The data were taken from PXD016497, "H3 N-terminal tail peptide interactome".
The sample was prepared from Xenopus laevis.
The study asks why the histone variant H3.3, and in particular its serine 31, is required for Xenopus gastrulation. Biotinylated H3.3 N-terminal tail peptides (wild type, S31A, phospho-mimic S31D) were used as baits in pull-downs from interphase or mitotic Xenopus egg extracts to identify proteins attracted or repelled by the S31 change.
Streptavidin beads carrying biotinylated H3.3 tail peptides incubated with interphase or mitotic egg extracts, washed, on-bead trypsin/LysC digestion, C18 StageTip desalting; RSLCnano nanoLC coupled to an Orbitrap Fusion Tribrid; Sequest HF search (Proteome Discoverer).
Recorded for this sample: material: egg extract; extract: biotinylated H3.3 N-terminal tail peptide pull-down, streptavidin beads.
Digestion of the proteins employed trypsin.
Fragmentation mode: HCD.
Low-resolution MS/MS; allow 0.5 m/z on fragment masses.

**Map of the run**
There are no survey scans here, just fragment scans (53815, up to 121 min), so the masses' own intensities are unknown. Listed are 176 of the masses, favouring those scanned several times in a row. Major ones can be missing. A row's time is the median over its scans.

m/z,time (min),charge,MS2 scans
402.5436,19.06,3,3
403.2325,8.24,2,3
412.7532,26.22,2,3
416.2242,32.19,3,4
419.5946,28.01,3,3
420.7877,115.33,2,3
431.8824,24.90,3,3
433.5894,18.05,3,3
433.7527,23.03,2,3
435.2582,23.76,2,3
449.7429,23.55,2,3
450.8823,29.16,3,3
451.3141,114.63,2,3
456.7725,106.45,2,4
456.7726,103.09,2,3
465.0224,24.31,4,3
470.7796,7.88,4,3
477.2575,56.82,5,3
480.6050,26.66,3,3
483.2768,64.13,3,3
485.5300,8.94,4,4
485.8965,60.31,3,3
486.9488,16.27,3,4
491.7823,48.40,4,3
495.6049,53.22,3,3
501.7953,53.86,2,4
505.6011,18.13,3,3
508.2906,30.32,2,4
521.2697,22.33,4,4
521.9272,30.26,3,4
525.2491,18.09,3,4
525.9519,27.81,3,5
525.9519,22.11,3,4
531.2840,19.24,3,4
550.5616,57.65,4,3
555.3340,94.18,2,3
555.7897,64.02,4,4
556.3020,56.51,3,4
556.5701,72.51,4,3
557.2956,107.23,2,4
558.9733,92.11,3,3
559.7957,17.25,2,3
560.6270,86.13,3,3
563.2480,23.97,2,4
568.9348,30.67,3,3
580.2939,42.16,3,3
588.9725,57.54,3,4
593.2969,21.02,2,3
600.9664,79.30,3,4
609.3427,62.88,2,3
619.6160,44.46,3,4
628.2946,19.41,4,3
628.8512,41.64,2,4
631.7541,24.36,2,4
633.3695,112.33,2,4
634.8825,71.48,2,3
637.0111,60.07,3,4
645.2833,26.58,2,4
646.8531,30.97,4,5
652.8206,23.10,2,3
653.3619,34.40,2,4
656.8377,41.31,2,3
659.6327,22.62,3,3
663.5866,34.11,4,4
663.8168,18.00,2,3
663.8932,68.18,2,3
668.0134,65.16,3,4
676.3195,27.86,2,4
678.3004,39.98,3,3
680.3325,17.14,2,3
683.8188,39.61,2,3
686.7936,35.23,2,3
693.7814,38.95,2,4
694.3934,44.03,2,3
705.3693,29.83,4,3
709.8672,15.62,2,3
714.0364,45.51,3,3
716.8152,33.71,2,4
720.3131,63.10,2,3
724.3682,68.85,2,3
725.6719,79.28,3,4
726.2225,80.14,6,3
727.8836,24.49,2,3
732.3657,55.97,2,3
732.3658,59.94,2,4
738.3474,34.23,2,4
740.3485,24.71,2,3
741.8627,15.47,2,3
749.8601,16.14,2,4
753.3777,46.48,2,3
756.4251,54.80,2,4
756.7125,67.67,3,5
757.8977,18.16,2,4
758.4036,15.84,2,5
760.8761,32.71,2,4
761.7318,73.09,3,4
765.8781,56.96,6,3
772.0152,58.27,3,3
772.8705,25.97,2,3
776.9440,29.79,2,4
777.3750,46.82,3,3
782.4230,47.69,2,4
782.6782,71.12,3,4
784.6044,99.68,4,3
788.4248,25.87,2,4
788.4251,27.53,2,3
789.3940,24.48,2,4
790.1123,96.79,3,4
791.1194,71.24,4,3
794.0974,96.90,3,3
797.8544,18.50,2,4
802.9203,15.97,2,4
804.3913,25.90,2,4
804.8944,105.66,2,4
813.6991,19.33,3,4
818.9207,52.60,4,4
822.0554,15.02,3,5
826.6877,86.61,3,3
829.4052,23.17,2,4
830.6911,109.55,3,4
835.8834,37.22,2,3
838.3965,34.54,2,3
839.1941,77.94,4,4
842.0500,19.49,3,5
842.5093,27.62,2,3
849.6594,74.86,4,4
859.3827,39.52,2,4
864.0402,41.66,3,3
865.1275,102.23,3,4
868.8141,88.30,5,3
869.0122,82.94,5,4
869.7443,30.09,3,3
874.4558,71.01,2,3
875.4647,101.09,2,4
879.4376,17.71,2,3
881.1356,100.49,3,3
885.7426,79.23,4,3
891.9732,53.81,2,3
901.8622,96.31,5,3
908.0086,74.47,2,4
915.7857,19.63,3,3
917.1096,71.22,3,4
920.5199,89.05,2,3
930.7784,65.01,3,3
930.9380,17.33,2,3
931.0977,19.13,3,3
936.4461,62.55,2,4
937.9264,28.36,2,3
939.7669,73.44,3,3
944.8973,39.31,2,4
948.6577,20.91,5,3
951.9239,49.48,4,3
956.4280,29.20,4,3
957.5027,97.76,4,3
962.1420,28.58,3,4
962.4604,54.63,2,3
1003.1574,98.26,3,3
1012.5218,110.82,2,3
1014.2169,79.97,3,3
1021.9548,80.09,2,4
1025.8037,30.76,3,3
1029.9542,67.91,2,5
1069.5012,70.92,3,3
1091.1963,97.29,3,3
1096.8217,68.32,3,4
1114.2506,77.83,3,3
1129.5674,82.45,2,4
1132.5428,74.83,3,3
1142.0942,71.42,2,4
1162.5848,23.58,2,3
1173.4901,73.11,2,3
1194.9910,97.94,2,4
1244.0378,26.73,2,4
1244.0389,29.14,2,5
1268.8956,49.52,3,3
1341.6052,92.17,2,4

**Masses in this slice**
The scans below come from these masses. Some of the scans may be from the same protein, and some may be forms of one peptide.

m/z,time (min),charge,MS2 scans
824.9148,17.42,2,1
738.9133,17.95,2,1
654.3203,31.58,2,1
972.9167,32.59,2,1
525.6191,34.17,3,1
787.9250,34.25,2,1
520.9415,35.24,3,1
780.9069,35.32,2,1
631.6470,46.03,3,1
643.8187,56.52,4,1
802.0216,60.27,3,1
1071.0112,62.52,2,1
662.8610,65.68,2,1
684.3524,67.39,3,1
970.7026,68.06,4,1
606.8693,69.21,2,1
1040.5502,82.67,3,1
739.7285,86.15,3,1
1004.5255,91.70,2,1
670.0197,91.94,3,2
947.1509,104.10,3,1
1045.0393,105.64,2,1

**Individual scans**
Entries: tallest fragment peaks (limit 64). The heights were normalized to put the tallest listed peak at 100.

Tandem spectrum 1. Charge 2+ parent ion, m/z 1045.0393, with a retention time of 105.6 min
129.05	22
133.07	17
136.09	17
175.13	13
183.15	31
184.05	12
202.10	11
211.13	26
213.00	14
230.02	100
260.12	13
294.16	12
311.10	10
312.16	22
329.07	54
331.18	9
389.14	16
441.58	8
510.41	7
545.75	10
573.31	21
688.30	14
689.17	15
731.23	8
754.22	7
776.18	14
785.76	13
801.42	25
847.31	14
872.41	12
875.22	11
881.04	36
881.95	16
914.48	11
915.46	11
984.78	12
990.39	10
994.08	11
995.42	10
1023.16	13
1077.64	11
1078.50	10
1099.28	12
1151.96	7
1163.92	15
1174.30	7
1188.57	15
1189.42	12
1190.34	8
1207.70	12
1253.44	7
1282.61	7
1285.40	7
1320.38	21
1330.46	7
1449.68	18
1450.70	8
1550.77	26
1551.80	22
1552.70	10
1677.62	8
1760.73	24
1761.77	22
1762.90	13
Top candidate: NDVPITEDQYLLDALELK [0.99]
Protein: LOC100037176 protein (LOC100037176, A2VD69)
Interpreted peaks:
129.05	y1-H2O
136.09	immonium Y
202.10	a2
213.00	b2-NH3
230.02	b2
260.12	y2
311.10	b3-H2O
312.16	b3-NH3
329.07	b3
389.14	y3
573.31	y5
688.30	y6
776.18	y13++
801.42	y7
881.04	y15++
914.48	y8
995.42	b9-NH3
1077.64	y9
1188.57	y10-NH3
1189.42	y10-NH3 M+1
1449.68	y12
1450.70	y12 M+1
1550.77	y13
1551.80	y13 M+1
1760.73	y15
1761.77	y15 M+1

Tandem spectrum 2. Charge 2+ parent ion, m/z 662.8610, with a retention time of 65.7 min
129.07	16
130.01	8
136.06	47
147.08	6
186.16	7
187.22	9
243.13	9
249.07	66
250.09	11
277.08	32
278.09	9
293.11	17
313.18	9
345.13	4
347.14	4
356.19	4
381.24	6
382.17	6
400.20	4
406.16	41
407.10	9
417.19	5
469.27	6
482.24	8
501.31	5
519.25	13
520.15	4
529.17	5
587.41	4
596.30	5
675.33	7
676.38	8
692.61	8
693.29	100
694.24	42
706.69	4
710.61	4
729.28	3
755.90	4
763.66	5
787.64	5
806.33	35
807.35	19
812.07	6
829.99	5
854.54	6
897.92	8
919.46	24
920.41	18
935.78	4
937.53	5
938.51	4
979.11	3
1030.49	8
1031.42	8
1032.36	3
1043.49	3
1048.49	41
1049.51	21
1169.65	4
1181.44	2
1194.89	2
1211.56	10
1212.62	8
Top candidate: IYELLPNTSFK [0.99]
Protein: Eukaryotic translation initiation factor 4E type 3-B (eif4e3-b, Q6NU27) (or a close relative)
Interpreted peaks:
129.07	y1-H2O
136.06	immonium Y
147.08	y1
249.07	a2
277.08	b2
347.14	y6++
381.24	y3
406.16	b3
407.10	b3 M+1
482.24	y4
501.31	b4-H2O
519.25	b4
520.15	b4 M+1
596.30	y5
675.33	y6-H2O
693.29	y6
694.24	y6 M+1
729.28	b6
806.33	y7
807.35	y7 M+1
919.46	y8
920.41	y8 M+1
1030.49	y9-H2O
1048.49	y9
1049.51	y9 M+1
1211.56	y10
1212.62	y10 M+1

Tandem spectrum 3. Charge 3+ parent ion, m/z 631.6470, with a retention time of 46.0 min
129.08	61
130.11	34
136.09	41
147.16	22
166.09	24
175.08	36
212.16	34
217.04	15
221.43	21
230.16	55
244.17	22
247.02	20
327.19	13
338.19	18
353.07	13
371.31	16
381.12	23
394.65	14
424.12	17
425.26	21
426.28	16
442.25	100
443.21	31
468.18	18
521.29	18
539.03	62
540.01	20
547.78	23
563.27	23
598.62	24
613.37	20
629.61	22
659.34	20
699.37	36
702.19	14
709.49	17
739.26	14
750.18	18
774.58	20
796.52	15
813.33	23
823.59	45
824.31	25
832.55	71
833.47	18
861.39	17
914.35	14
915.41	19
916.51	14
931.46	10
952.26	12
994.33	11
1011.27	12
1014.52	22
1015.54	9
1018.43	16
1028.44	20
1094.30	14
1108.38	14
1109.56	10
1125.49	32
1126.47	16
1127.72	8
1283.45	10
Top candidate: TQPPWSAPNTNEQPGLR [0.99]
Protein: Cysteine--tRNA ligase, cytoplasmic (cars1, Q7ZWR2)
Interpreted peaks:
175.08	y1
212.16	b2-H2O
230.16	b2
327.19	b3 or y3-H2O
425.26	y4-NH3
442.25	y4
443.21	y4 M+1
563.27	y10++
699.37	y6
813.33	y7
823.59	y15-H2O++
832.55	y15++
914.35	y8
1028.44	y9
1125.49	y10
1126.47	y10 M+1

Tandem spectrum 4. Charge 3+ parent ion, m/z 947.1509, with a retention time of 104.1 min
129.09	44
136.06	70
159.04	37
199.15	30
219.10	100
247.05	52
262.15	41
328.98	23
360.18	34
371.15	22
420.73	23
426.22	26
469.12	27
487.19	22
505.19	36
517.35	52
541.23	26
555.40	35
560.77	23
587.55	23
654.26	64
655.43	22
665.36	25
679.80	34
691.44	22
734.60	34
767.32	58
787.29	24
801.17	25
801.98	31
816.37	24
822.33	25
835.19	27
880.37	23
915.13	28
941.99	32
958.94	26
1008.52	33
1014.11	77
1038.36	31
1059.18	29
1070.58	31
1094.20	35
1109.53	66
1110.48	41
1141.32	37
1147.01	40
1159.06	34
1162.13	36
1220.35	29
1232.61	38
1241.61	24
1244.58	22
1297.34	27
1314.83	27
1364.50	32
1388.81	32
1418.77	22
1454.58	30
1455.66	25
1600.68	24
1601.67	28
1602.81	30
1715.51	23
Top candidate: VFMGLSFKDENGEYLTQLIHDLAAK [0.90]
Protein: LOC100037176 protein (LOC100037176, A2VD69)
Interpreted peaks:
129.09	y1-H2O
136.06	immonium Y
219.10	a2
247.05	b2
517.35	y5
555.40	y10++
654.26	y6
655.43	y6 M+1
767.32	y7
880.37	y8
1008.52	y9
1109.53	y10
1110.48	y10 M+1
1147.01	y20++
1162.13	b20++
1297.34	y23++
1454.58	b13
1455.66	b13 M+1

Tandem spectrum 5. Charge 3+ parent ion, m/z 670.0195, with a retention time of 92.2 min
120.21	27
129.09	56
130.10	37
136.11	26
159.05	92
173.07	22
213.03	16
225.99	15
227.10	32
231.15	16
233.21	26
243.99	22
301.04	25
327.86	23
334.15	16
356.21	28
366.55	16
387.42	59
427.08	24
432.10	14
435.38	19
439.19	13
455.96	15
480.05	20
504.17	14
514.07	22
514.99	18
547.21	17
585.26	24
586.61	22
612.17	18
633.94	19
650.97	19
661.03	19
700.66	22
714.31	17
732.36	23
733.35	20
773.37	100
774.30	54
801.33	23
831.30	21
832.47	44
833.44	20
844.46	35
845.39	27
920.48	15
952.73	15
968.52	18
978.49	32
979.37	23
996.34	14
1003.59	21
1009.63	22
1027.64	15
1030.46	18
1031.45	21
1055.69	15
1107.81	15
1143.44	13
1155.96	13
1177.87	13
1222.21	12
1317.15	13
Top candidate: KEDLVFVFWAPEEASLK [0.99]
Protein: Cofilin-1-A (cfl1-a, P45695) (or a close relative)
Interpreted peaks:
129.09	y1-H2O
159.05	immonium W
387.42	y7++
547.21	y5
585.26	b5
714.31	b6-H2O
732.36	b6
773.37	y7
774.30	y7 M+1
831.30	b14++ or b7
844.46	y8
978.49	b8
979.37	b8 M+1
1030.46	y9

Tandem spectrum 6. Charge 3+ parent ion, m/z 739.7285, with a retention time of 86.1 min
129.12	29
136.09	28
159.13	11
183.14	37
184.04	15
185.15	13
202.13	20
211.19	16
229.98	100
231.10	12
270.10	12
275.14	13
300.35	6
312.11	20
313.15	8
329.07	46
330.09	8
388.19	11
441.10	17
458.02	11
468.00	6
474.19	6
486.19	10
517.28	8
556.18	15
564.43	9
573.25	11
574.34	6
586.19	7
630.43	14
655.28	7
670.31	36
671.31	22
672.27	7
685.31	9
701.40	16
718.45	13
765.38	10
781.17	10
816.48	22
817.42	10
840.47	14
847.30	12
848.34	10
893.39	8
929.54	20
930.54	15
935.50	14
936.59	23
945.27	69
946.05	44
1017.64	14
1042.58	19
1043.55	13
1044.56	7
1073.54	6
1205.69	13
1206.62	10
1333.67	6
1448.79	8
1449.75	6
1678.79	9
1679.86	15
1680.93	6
Relative to scan 1, the neutral mass is about 128.10 Da heavier. Shared peaks include that scan's b2 and b3. Shifted by that mass: scan 1's y2 to 388.19 (y3 here), y3 to 517.28 (y4 here), y5 to 701.40 (y6 here), y6 to 816.48 (y7 here), y7 to 929.54 (y8 here).
Top candidate: NDVPITEDQYLLDALELKK [0.99]
Protein: LOC100037176 protein (LOC100037176, A2VD69)
Interpreted peaks:
136.09	immonium Y
229.98	b2
270.10	b5++
275.14	y2
312.11	b3-NH3
329.07	b3
388.19	y3
517.28	y4
630.43	y5
701.40	y6
816.48	y7
817.42	y7 M+1
929.54	y8
930.54	y8 M+1
945.27	y16++
1042.58	y9
1043.55	y9 M+1
1205.69	y10
1206.62	y10 M+1
1333.67	y11
1448.79	y12
1449.75	y12 M+1
1678.79	y14

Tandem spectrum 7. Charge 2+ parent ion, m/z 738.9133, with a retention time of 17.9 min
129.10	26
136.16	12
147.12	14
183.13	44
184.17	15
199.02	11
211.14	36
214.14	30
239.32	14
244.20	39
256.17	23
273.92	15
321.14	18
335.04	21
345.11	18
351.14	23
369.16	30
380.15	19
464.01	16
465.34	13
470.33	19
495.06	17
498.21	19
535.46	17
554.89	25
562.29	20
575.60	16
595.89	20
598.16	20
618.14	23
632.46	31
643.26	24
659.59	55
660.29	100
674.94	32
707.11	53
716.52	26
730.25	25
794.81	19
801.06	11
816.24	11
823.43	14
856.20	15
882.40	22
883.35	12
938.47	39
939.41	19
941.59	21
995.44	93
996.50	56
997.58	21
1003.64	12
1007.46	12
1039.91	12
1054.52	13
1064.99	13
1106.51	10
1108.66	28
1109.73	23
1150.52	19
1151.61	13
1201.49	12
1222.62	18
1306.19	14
Top candidate: SAPLLGPAQHAVSTK [0.99]
Protein: Gamma-tubulin complex component (tubgcp2.L, A0A8J0T6B8)
Interpreted peaks:
129.10	y1-H2O
147.12	y1
256.17	b3
335.04	y3
351.14	b4-H2O
369.16	b4
498.21	y10++
554.89	y11++
660.29	y13++
823.43	y8-H2O
938.47	y9
939.41	y9 M+1
995.44	y10
996.50	y10 M+1
1108.66	y11
1109.73	y11 M+1

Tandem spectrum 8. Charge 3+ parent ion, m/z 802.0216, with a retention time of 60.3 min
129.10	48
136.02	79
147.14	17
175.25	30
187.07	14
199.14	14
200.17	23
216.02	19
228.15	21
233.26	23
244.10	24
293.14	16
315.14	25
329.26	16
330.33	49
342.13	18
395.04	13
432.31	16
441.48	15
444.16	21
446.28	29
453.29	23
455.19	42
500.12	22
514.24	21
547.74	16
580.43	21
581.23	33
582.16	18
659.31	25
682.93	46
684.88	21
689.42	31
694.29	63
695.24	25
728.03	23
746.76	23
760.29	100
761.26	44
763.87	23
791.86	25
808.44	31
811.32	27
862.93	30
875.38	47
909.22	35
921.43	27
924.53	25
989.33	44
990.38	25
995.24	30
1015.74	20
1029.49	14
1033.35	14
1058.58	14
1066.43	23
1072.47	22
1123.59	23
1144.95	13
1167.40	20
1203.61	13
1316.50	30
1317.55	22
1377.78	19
Top candidate: HEWQINTYEDVNDPCNLADK [0.99]
Protein: Cofilin-1-A (cfl1-a, P45695)
Interpreted peaks:
129.10	y1-H2O
136.02	immonium Y
147.14	y1
244.10	y2-H2O
315.14	y3-H2O
446.28	y4
453.29	b3
455.19	b7++
581.23	b4
694.29	b5
695.24	b5 M+1
760.29	y7
761.26	y7 M+1
808.44	b6
875.38	y8
989.33	y9
990.38	y9 M+1
1072.47	b8
1203.61	y11
1316.50	b10
1317.55	b10 M+1

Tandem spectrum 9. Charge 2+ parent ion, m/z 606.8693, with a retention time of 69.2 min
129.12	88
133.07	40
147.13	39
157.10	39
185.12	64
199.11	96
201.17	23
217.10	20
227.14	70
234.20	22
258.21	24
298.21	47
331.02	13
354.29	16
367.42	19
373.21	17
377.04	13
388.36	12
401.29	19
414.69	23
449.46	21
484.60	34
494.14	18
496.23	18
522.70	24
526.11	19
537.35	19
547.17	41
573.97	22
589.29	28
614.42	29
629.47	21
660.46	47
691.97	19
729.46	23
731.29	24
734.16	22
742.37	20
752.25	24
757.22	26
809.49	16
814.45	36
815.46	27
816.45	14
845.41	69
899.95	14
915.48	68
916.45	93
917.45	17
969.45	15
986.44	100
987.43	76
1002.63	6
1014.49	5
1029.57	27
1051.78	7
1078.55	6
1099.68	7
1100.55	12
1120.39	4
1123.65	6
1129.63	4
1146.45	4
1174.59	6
Top candidate: LLATGQLDLLR [0.99]
Protein: DNA-directed RNA polymerase III subunit RPC6 (polr3f.L, A0A1L8G7I5)
Interpreted peaks:
157.10	y1-H2O
199.11	a2
227.14	b2
298.21	b3
401.29	y3
629.47	y5
814.45	y7
915.48	y8
986.44	y9
987.43	y9 M+1
1099.68	y10

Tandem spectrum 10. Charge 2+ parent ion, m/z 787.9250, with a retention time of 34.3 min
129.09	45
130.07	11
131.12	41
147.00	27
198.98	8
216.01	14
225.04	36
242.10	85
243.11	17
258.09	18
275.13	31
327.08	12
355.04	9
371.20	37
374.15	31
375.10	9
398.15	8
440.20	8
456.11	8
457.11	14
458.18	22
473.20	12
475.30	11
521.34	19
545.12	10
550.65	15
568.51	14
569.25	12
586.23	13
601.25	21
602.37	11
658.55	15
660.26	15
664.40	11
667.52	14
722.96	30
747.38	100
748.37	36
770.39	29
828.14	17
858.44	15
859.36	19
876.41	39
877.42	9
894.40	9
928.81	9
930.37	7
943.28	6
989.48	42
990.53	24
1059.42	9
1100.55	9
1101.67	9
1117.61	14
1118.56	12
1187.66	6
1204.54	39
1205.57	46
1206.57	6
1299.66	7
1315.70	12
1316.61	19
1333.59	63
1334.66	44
Top candidate: LQESQLEPEFVKK [0.99]
Protein: LOC100037176 protein (LOC100037176, A2VD69)
Interpreted peaks:
129.09	y1-H2O
147.00	y1
225.04	b2-NH3
242.10	b2
258.09	y2-NH3
275.13	y2
371.20	b3
374.15	y3 or y6++
440.20	b4-H2O
458.18	b4
521.34	y4
569.25	b5-NH3
586.23	b5
667.52	y11++
747.38	y6
748.37	y6 M+1
858.44	y7-H2O
859.36	y7-NH3
876.41	y7
877.42	y7 M+1
989.48	y8
990.53	y8 M+1
1100.55	y9-NH3
1117.61	y9
1118.56	y9 M+1
1187.66	y10-NH3
1204.54	y10
1315.70	y11-H2O
1316.61	y11-NH3
1333.59	y11
1334.66	y11 M+1

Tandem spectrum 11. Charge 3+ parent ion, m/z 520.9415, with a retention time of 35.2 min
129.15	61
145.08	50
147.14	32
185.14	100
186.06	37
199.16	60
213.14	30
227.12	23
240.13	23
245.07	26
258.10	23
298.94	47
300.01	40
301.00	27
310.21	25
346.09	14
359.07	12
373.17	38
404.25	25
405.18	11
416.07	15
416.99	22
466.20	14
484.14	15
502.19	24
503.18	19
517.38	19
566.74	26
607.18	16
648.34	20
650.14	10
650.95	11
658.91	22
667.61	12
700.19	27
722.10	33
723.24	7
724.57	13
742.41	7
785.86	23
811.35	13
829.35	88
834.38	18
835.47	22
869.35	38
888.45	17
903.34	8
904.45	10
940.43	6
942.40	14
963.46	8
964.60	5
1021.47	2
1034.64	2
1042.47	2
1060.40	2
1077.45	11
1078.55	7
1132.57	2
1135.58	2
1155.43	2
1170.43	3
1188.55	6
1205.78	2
Top candidate: IIEQNEWMIKEK [0.99]
Protein: LOC100037176 protein (LOC100037176, A2VD69)
Interpreted peaks:
129.15	y1-H2O
147.14	y1
199.16	a2
227.12	b2
258.10	y2-H2O
404.25	y3
466.20	b4-H2O
484.14	b4
517.38	y4
648.34	y5
658.91	y10-H2O++
724.57	y11++
834.38	y6
963.46	y7
964.60	y7 M+1
1077.45	y8
1078.55	y8 M+1
1188.55	y9-NH3
1205.78	y9

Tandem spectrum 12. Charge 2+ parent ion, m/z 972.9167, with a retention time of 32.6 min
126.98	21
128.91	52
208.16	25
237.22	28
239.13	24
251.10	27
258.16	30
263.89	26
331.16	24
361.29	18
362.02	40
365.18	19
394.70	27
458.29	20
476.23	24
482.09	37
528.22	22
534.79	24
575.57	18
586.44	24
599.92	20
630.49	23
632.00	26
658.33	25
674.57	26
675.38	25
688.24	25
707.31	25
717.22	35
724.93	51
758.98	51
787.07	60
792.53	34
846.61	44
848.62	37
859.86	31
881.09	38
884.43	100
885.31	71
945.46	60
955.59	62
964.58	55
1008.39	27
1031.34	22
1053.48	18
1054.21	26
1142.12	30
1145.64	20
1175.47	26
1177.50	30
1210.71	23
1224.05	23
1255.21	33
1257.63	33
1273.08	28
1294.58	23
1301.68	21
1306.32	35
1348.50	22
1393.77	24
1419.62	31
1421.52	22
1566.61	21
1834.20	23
Top candidate: YSQFDESGFPTHDTEGK [0.90]
Protein: Cysteine--tRNA ligase, cytoplasmic (cars1, Q7ZWR2)
Interpreted peaks:
251.10	b2
361.29	b3-H2O
362.02	b3-NH3
787.07	y7
884.43	y8
885.31	y8 M+1
1031.34	y9
1175.47	y11
1419.62	y13
1566.61	y14

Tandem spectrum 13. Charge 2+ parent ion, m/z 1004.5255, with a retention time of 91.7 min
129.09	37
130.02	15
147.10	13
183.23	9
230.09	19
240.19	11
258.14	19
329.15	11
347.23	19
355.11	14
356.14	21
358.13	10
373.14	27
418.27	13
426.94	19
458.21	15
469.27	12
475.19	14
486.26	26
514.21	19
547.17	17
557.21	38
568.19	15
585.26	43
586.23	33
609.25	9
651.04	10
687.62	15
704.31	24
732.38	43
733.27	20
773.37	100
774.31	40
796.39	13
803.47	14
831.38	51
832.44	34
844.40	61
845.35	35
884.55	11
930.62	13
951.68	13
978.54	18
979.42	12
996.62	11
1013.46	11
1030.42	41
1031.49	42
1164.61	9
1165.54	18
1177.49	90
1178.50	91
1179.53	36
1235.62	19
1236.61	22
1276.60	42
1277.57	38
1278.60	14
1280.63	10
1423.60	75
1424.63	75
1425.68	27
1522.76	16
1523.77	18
Same neutral mass as scan 5, in a different charge state. Recurring here: that scan's b5, b6, b8, y5, y7, y8 and y9.
Top candidate: KEDLVFVFWAPEEASLK [0.99]
Protein: Cofilin-1-A (cfl1-a, P45695) (or a close relative)
Interpreted peaks:
129.09	y1-H2O
147.10	y1
230.09	a2
240.19	b2-H2O
258.14	b2
329.15	y3-H2O
347.23	y3
355.11	b3-H2O
356.14	b3-NH3
373.14	b3
418.27	y4
458.21	a4
469.27	b4-NH3
486.26	b4
547.17	y5
568.19	b5-NH3
585.26	b5
704.31	a6
732.38	b6
733.27	b6 M+1
773.37	y7
774.31	y7 M+1
803.47	a7
831.38	b7
832.44	b7 M+1
844.40	y8
845.35	y8 M+1
978.54	b8
979.42	b8 M+1
1013.46	y9-NH3
1030.42	y9
1164.61	b9
1177.49	y10
1235.62	b10
1276.60	y11
1277.57	y11 M+1
1423.60	y12
1424.63	y12 M+1
1522.76	y13
1523.77	y13 M+1

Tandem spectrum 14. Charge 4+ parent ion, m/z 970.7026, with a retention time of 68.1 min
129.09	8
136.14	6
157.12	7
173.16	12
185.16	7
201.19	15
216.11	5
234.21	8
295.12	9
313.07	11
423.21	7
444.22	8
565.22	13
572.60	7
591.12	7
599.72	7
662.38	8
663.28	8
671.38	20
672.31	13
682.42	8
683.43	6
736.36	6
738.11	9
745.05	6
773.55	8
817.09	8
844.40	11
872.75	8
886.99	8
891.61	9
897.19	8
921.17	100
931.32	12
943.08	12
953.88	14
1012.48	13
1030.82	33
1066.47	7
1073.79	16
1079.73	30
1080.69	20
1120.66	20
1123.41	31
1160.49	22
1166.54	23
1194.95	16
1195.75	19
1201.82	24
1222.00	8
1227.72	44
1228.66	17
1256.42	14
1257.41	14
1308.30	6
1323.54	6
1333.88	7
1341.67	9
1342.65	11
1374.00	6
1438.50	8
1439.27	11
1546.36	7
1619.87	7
Top candidate: ISPSQMFTLETDKYSQFDESGFPTHDTEGKELSK [0.99]
Protein: Cysteine--tRNA ligase, cytoplasmic (cars1, Q7ZWR2)
Interpreted peaks:
129.09	y1-H2O
136.14	immonium Y
173.16	a2
201.19	b2
216.11	y2-H2O
234.21	y2
572.60	y10++
671.38	y12++
745.05	y13++
817.09	y15++
844.40	y22+++
891.61	y8
1012.48	y18++
1030.82	y27+++ or b27+++
1079.73	y28+++
1123.41	y29+++
1194.95	y31+++
1201.82	y21++
1227.72	y32+++ or y11-NH3
1341.67	y12
1374.00	y24++
1438.50	y25++

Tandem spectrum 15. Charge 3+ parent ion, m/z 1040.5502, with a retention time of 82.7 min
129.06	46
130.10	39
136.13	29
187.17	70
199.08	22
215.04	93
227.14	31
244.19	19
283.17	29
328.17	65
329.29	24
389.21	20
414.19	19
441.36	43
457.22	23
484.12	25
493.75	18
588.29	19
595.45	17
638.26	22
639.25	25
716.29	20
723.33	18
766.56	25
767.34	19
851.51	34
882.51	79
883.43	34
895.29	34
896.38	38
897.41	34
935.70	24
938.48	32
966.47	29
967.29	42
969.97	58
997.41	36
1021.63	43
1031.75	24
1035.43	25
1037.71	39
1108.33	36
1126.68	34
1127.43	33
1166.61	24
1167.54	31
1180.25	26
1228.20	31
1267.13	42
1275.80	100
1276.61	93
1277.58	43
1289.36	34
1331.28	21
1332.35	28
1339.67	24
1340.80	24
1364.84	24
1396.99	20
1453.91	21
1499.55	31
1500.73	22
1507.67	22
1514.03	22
Top candidate: TIILEPGKEILQGDIGCNVEDPYKTFVK [0.90]
Protein: Cofilin-1-A (cfl1-a, P45695)
Interpreted peaks:
129.06	y1-H2O
136.13	immonium Y
187.17	a2
215.04	b2
328.17	b3
441.36	b4
882.51	y7
883.43	y7 M+1
997.41	y8
1126.68	y9
1275.80	y23++
1331.28	y24-H2O++
1339.67	y11
1396.99	y25++
1499.55	y13
1500.73	y13 M+1
1507.67	b14

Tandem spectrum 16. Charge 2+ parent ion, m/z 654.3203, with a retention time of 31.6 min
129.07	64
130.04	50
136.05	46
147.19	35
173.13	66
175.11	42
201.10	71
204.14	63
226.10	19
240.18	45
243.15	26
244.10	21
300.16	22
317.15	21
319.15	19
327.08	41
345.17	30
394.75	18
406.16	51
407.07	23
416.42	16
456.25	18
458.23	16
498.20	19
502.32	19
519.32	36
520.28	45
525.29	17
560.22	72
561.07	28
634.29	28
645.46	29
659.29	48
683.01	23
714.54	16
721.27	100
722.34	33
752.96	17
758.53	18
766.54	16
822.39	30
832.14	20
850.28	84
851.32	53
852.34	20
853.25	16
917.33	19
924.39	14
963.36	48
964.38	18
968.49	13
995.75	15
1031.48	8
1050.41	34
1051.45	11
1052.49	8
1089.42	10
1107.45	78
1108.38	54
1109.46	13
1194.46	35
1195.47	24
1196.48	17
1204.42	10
Top candidate: LSGSLESDISDGK [0.99]
Protein: LOC100037176 protein (LOC100037176, A2VD69)
Interpreted peaks:
129.07	y1-H2O
147.19	y1
173.13	a2
201.10	b2
204.14	y2
317.15	a4
319.15	y3
327.08	b4-H2O
345.17	b4
406.16	y4
458.23	b5
519.32	y5
634.29	y6
645.46	precursor-H2O++
721.27	y7
722.34	y7 M+1
850.28	y8
851.32	y8 M+1
963.36	y9
964.38	y9 M+1
1050.41	y10
1051.45	y10 M+1
1089.42	y11-H2O
1107.45	y11
1108.38	y11 M+1
1194.46	y12
1195.47	y12 M+1

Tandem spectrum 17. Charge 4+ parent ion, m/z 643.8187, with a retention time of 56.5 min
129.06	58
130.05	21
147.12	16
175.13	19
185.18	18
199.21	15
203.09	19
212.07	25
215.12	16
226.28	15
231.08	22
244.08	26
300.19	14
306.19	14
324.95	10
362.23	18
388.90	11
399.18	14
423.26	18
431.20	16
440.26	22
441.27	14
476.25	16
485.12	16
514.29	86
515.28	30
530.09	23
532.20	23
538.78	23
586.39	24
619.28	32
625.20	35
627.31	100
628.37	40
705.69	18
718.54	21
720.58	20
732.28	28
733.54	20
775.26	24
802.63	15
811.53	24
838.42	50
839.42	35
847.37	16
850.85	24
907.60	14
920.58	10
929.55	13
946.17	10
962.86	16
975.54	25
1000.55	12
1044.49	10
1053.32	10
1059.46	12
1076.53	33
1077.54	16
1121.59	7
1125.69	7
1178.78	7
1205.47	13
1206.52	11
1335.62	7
Top candidate: IREDLPNLDATEETDQISTHFK [0.99]
Protein: Vacuolar protein sorting-associated protein 35 (vps35.S, Q5FWV1)
Interpreted peaks:
129.06	y1-H2O
147.12	y1
399.18	b3
431.20	y3
476.25	b8++
514.29	b4
532.20	y4
538.78	y9++
619.28	y5
627.31	b5
628.37	b5 M+1
718.54	y12++
732.28	y6
811.53	y14++
838.42	b7
975.54	y8
1059.46	y9-NH3
1076.53	y9
1077.54	y9 M+1
1205.47	y10
1206.52	y10 M+1

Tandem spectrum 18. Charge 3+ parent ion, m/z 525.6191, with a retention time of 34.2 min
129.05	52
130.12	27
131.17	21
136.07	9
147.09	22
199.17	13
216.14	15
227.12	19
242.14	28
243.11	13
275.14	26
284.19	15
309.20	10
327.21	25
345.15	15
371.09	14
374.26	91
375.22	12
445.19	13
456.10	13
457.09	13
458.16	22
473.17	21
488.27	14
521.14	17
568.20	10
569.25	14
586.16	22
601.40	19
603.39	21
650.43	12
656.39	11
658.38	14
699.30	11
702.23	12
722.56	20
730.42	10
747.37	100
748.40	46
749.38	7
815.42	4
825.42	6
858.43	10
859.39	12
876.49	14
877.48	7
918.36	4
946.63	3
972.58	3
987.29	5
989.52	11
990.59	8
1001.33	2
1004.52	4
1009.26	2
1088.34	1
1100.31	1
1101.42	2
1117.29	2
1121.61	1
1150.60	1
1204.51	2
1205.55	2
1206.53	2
Same neutral mass as scan 10, at another charge and at about the same time. Shared peaks include scan 10's b5, y1, y2, y4, y6, y7, y8 and y10.
Top candidate: LQESQLEPEFVKK [0.99]
Protein: LOC100037176 protein (LOC100037176, A2VD69)
Interpreted peaks:
129.05	y1-H2O
147.09	y1
242.14	b2
275.14	y2
371.09	b3
374.26	y3
375.22	y3 M+1
445.19	y11+++
458.16	b4
521.14	y4
568.20	b5-H2O
569.25	b5-NH3
586.16	b5
601.40	b10++
650.43	y5
658.38	y11-H2O++
699.30	b6
747.37	y6
748.40	y6 M+1
858.43	y7-H2O
859.39	y7-NH3
876.49	y7
877.48	y7 M+1
972.58	y8-NH3
989.52	y8
990.59	y8 M+1
1204.51	y10

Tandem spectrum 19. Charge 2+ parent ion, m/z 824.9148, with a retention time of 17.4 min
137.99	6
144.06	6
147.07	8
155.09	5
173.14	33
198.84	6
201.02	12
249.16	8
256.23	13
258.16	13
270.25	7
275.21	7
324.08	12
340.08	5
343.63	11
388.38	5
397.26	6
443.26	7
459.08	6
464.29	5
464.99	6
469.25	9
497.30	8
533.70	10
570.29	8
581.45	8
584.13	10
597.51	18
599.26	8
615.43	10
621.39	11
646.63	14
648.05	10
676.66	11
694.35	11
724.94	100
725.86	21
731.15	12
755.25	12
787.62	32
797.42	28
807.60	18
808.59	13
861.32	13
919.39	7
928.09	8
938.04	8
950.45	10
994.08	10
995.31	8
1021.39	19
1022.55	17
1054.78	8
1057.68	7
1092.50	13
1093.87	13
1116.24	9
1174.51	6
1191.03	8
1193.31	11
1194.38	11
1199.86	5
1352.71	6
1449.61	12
Top candidate: SLPGTTAAECESNLKK [0.99]
Protein: Eukaryotic translation initiation factor 4E type 3-B (eif4e3-b, Q6NU27) (or a close relative)
Interpreted peaks:
147.07	y1
173.14	a2
201.02	b2
258.16	y2-NH3
270.25	a3
275.21	y2
388.38	y3
597.51	y11++
648.05	y12++
724.94	y14++
950.45	y8
1021.39	y9
1092.50	y10
1193.31	y11

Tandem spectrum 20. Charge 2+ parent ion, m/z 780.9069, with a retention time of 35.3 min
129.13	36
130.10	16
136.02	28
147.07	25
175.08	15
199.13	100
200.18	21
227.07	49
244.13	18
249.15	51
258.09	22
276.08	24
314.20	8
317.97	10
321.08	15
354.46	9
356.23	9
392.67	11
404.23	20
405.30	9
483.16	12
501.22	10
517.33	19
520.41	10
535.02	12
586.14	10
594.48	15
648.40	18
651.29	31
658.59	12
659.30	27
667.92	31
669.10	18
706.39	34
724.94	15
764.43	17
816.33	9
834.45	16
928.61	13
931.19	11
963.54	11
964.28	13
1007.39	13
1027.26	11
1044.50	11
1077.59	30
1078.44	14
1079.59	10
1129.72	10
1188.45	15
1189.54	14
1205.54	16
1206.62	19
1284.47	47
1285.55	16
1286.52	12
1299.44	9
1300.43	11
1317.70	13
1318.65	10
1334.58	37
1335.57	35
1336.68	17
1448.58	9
The same neutral mass as scan 11, in a different charge state and at about the same time. Shared peaks include that scan's y1, y3, y4, y5, y6, y7, y8 and y9.
Top candidate: IIEQNEWMIKEK [0.99]
Protein: LOC100037176 protein (LOC100037176, A2VD69)
Interpreted peaks:
129.13	y1-H2O
147.07	y1
199.13	a2
227.07	b2
258.09	y2-H2O
276.08	y2
356.23	b3
404.23	y3
517.33	y4
648.40	y5
667.92	y10++
834.45	y6
963.54	y7
1044.50	b8
1077.59	y8
1078.44	y8 M+1
1205.54	y9
1334.58	y10
1335.57	y10 M+1

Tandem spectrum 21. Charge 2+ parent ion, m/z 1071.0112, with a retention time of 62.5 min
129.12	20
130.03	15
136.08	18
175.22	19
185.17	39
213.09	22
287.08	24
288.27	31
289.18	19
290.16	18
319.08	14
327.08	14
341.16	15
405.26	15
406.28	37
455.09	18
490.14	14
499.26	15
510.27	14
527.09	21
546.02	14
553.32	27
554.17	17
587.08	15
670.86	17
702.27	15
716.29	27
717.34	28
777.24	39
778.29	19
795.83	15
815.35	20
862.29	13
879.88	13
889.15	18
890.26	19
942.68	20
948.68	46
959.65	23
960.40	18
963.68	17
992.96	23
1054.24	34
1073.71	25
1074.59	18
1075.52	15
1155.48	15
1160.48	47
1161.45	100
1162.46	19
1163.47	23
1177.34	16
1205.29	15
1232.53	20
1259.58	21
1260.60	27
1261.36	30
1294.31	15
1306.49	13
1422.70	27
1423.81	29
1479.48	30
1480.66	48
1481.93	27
Top candidate: IVDNGYGYVSNGSVYFSTAK [0.99]
Protein: Cysteine--tRNA ligase, cytoplasmic (cars1, Q7ZWR2)
Interpreted peaks:
129.12	y1-H2O
136.08	immonium Y
185.17	a2
213.09	b2
319.08	y3
406.28	y4
499.26	b5
553.32	y5
702.27	b7-NH3
716.29	y6
815.35	y7
959.65	y9
1073.71	y10
1074.59	y10 M+1
1160.48	y11
1259.58	y12
1422.70	y13
1423.81	y13 M+1
1479.48	y14

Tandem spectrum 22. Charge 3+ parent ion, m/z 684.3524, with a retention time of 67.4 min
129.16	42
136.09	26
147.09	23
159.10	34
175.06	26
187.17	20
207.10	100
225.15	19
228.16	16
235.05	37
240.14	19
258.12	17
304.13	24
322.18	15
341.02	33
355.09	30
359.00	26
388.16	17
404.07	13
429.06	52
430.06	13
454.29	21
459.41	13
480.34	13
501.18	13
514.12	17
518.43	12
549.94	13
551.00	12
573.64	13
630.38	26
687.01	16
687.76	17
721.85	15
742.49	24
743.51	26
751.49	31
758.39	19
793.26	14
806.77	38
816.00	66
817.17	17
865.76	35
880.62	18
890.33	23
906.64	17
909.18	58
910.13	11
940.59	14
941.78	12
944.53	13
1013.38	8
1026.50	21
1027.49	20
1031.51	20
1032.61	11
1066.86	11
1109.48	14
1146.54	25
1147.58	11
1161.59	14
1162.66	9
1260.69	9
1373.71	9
Top candidate: SFSVEQNLDSSVKELVNR [0.99]
Protein: Gamma-tubulin complex component (tubgcp2.L, A0A8J0T6B8)
Interpreted peaks:
175.06	y1
207.10	a2
235.05	b2
304.13	b3-H2O
322.18	b3
388.16	y3
501.18	y4
573.64	y10++
630.38	y5 or y11++
687.76	y12++
742.49	y13-H2O++
751.49	y13++
758.39	y6
816.00	y14++
865.76	y15++
909.18	y16++
944.53	y8
1013.38	y9-H2O
1031.51	y9
1032.61	y9 M+1
1146.54	y10
1147.58	y10 M+1
1373.71	y12

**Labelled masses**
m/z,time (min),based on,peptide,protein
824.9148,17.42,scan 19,SLPGTTAAECESNLKK,eif4e3-b (or a close relative)
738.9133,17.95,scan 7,SAPLLGPAQHAVSTK,tubgcp2.L
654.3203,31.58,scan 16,LSGSLESDISDGK,LOC100037176 protein (A2VD69)
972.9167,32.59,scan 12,YSQFDESGFPTHDTEGK,cars1
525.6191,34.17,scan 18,LQESQLEPEFVKK,LOC100037176 protein (A2VD69)
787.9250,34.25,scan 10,LQESQLEPEFVKK,LOC100037176 protein (A2VD69)
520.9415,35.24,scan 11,IIEQNEWMIKEK,LOC100037176 protein (A2VD69)
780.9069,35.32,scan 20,IIEQNEWMIKEK,LOC100037176 protein (A2VD69)
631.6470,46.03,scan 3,TQPPWSAPNTNEQPGLR,cars1
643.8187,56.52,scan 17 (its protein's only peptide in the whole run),IREDLPNLDATEETDQISTHFK,vps35.S (rests on one peptide)
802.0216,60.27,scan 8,HEWQINTYEDVNDPCNLADK,cfl1-a
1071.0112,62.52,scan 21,IVDNGYGYVSNGSVYFSTAK,cars1
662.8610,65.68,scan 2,IYELLPNTSFK,eif4e3-b (or a close relative)
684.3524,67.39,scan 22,SFSVEQNLDSSVKELVNR,tubgcp2.L
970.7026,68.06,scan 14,ISPSQMFTLETDKYSQFDESGFPTHDTEGKELSK,cars1
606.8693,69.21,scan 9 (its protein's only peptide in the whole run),LLATGQLDLLR,polr3f.L (rests on one peptide)
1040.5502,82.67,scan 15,TIILEPGKEILQGDIGCNVEDPYKTFVK,cfl1-a
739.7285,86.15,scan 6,NDVPITEDQYLLDALELKK,LOC100037176 protein (A2VD69)
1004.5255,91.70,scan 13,KEDLVFVFWAPEEASLK,cfl1-a (or a close relative)
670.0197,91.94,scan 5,KEDLVFVFWAPEEASLK,cfl1-a (or a close relative)
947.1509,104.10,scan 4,VFMGLSFKDENGEYLTQLIHDLAAK,LOC100037176 protein (A2VD69)
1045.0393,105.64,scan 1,NDVPITEDQYLLDALELK,LOC100037176 protein (A2VD69)

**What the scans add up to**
- Scans 1, 4, 6, 10, 11, 16, 18 and 20: 6 peptides of LOC100037176 protein (LOC100037176, A2VD69). These scans cover residues 188-206, 250-262, 365-389, 412-424 and 540-551 of its 611 residues.
- Scans 2 and 19: 2 peptides of Eukaryotic translation initiation factor 4E type 3-B (eif4e3-b, Q6NU27). These scans cover residues 54-69 and 188-198 of its 218 residues. Each could also come from a close relative.
- Scans 3, 12, 14 and 21: 4 peptides of Cysteine--tRNA ligase, cytoplasmic (cars1, Q7ZWR2). These scans cover residues 13-29, 254-273 and 684-717 of its 747 residues.
- Scans 5, 8, 13 and 15: 3 peptides of Cofilin-1-A (cfl1-a, P45695). These scans cover residues 46-73, 96-112 and 133-152 of its 168 residues. 1 of the peptides could also come from a close relative.
- Scans 7 and 22: 2 peptides of Gamma-tubulin complex component (tubgcp2.L, A0A8J0T6B8). These scans cover residues 244-261 and 882-896 of its 896 residues.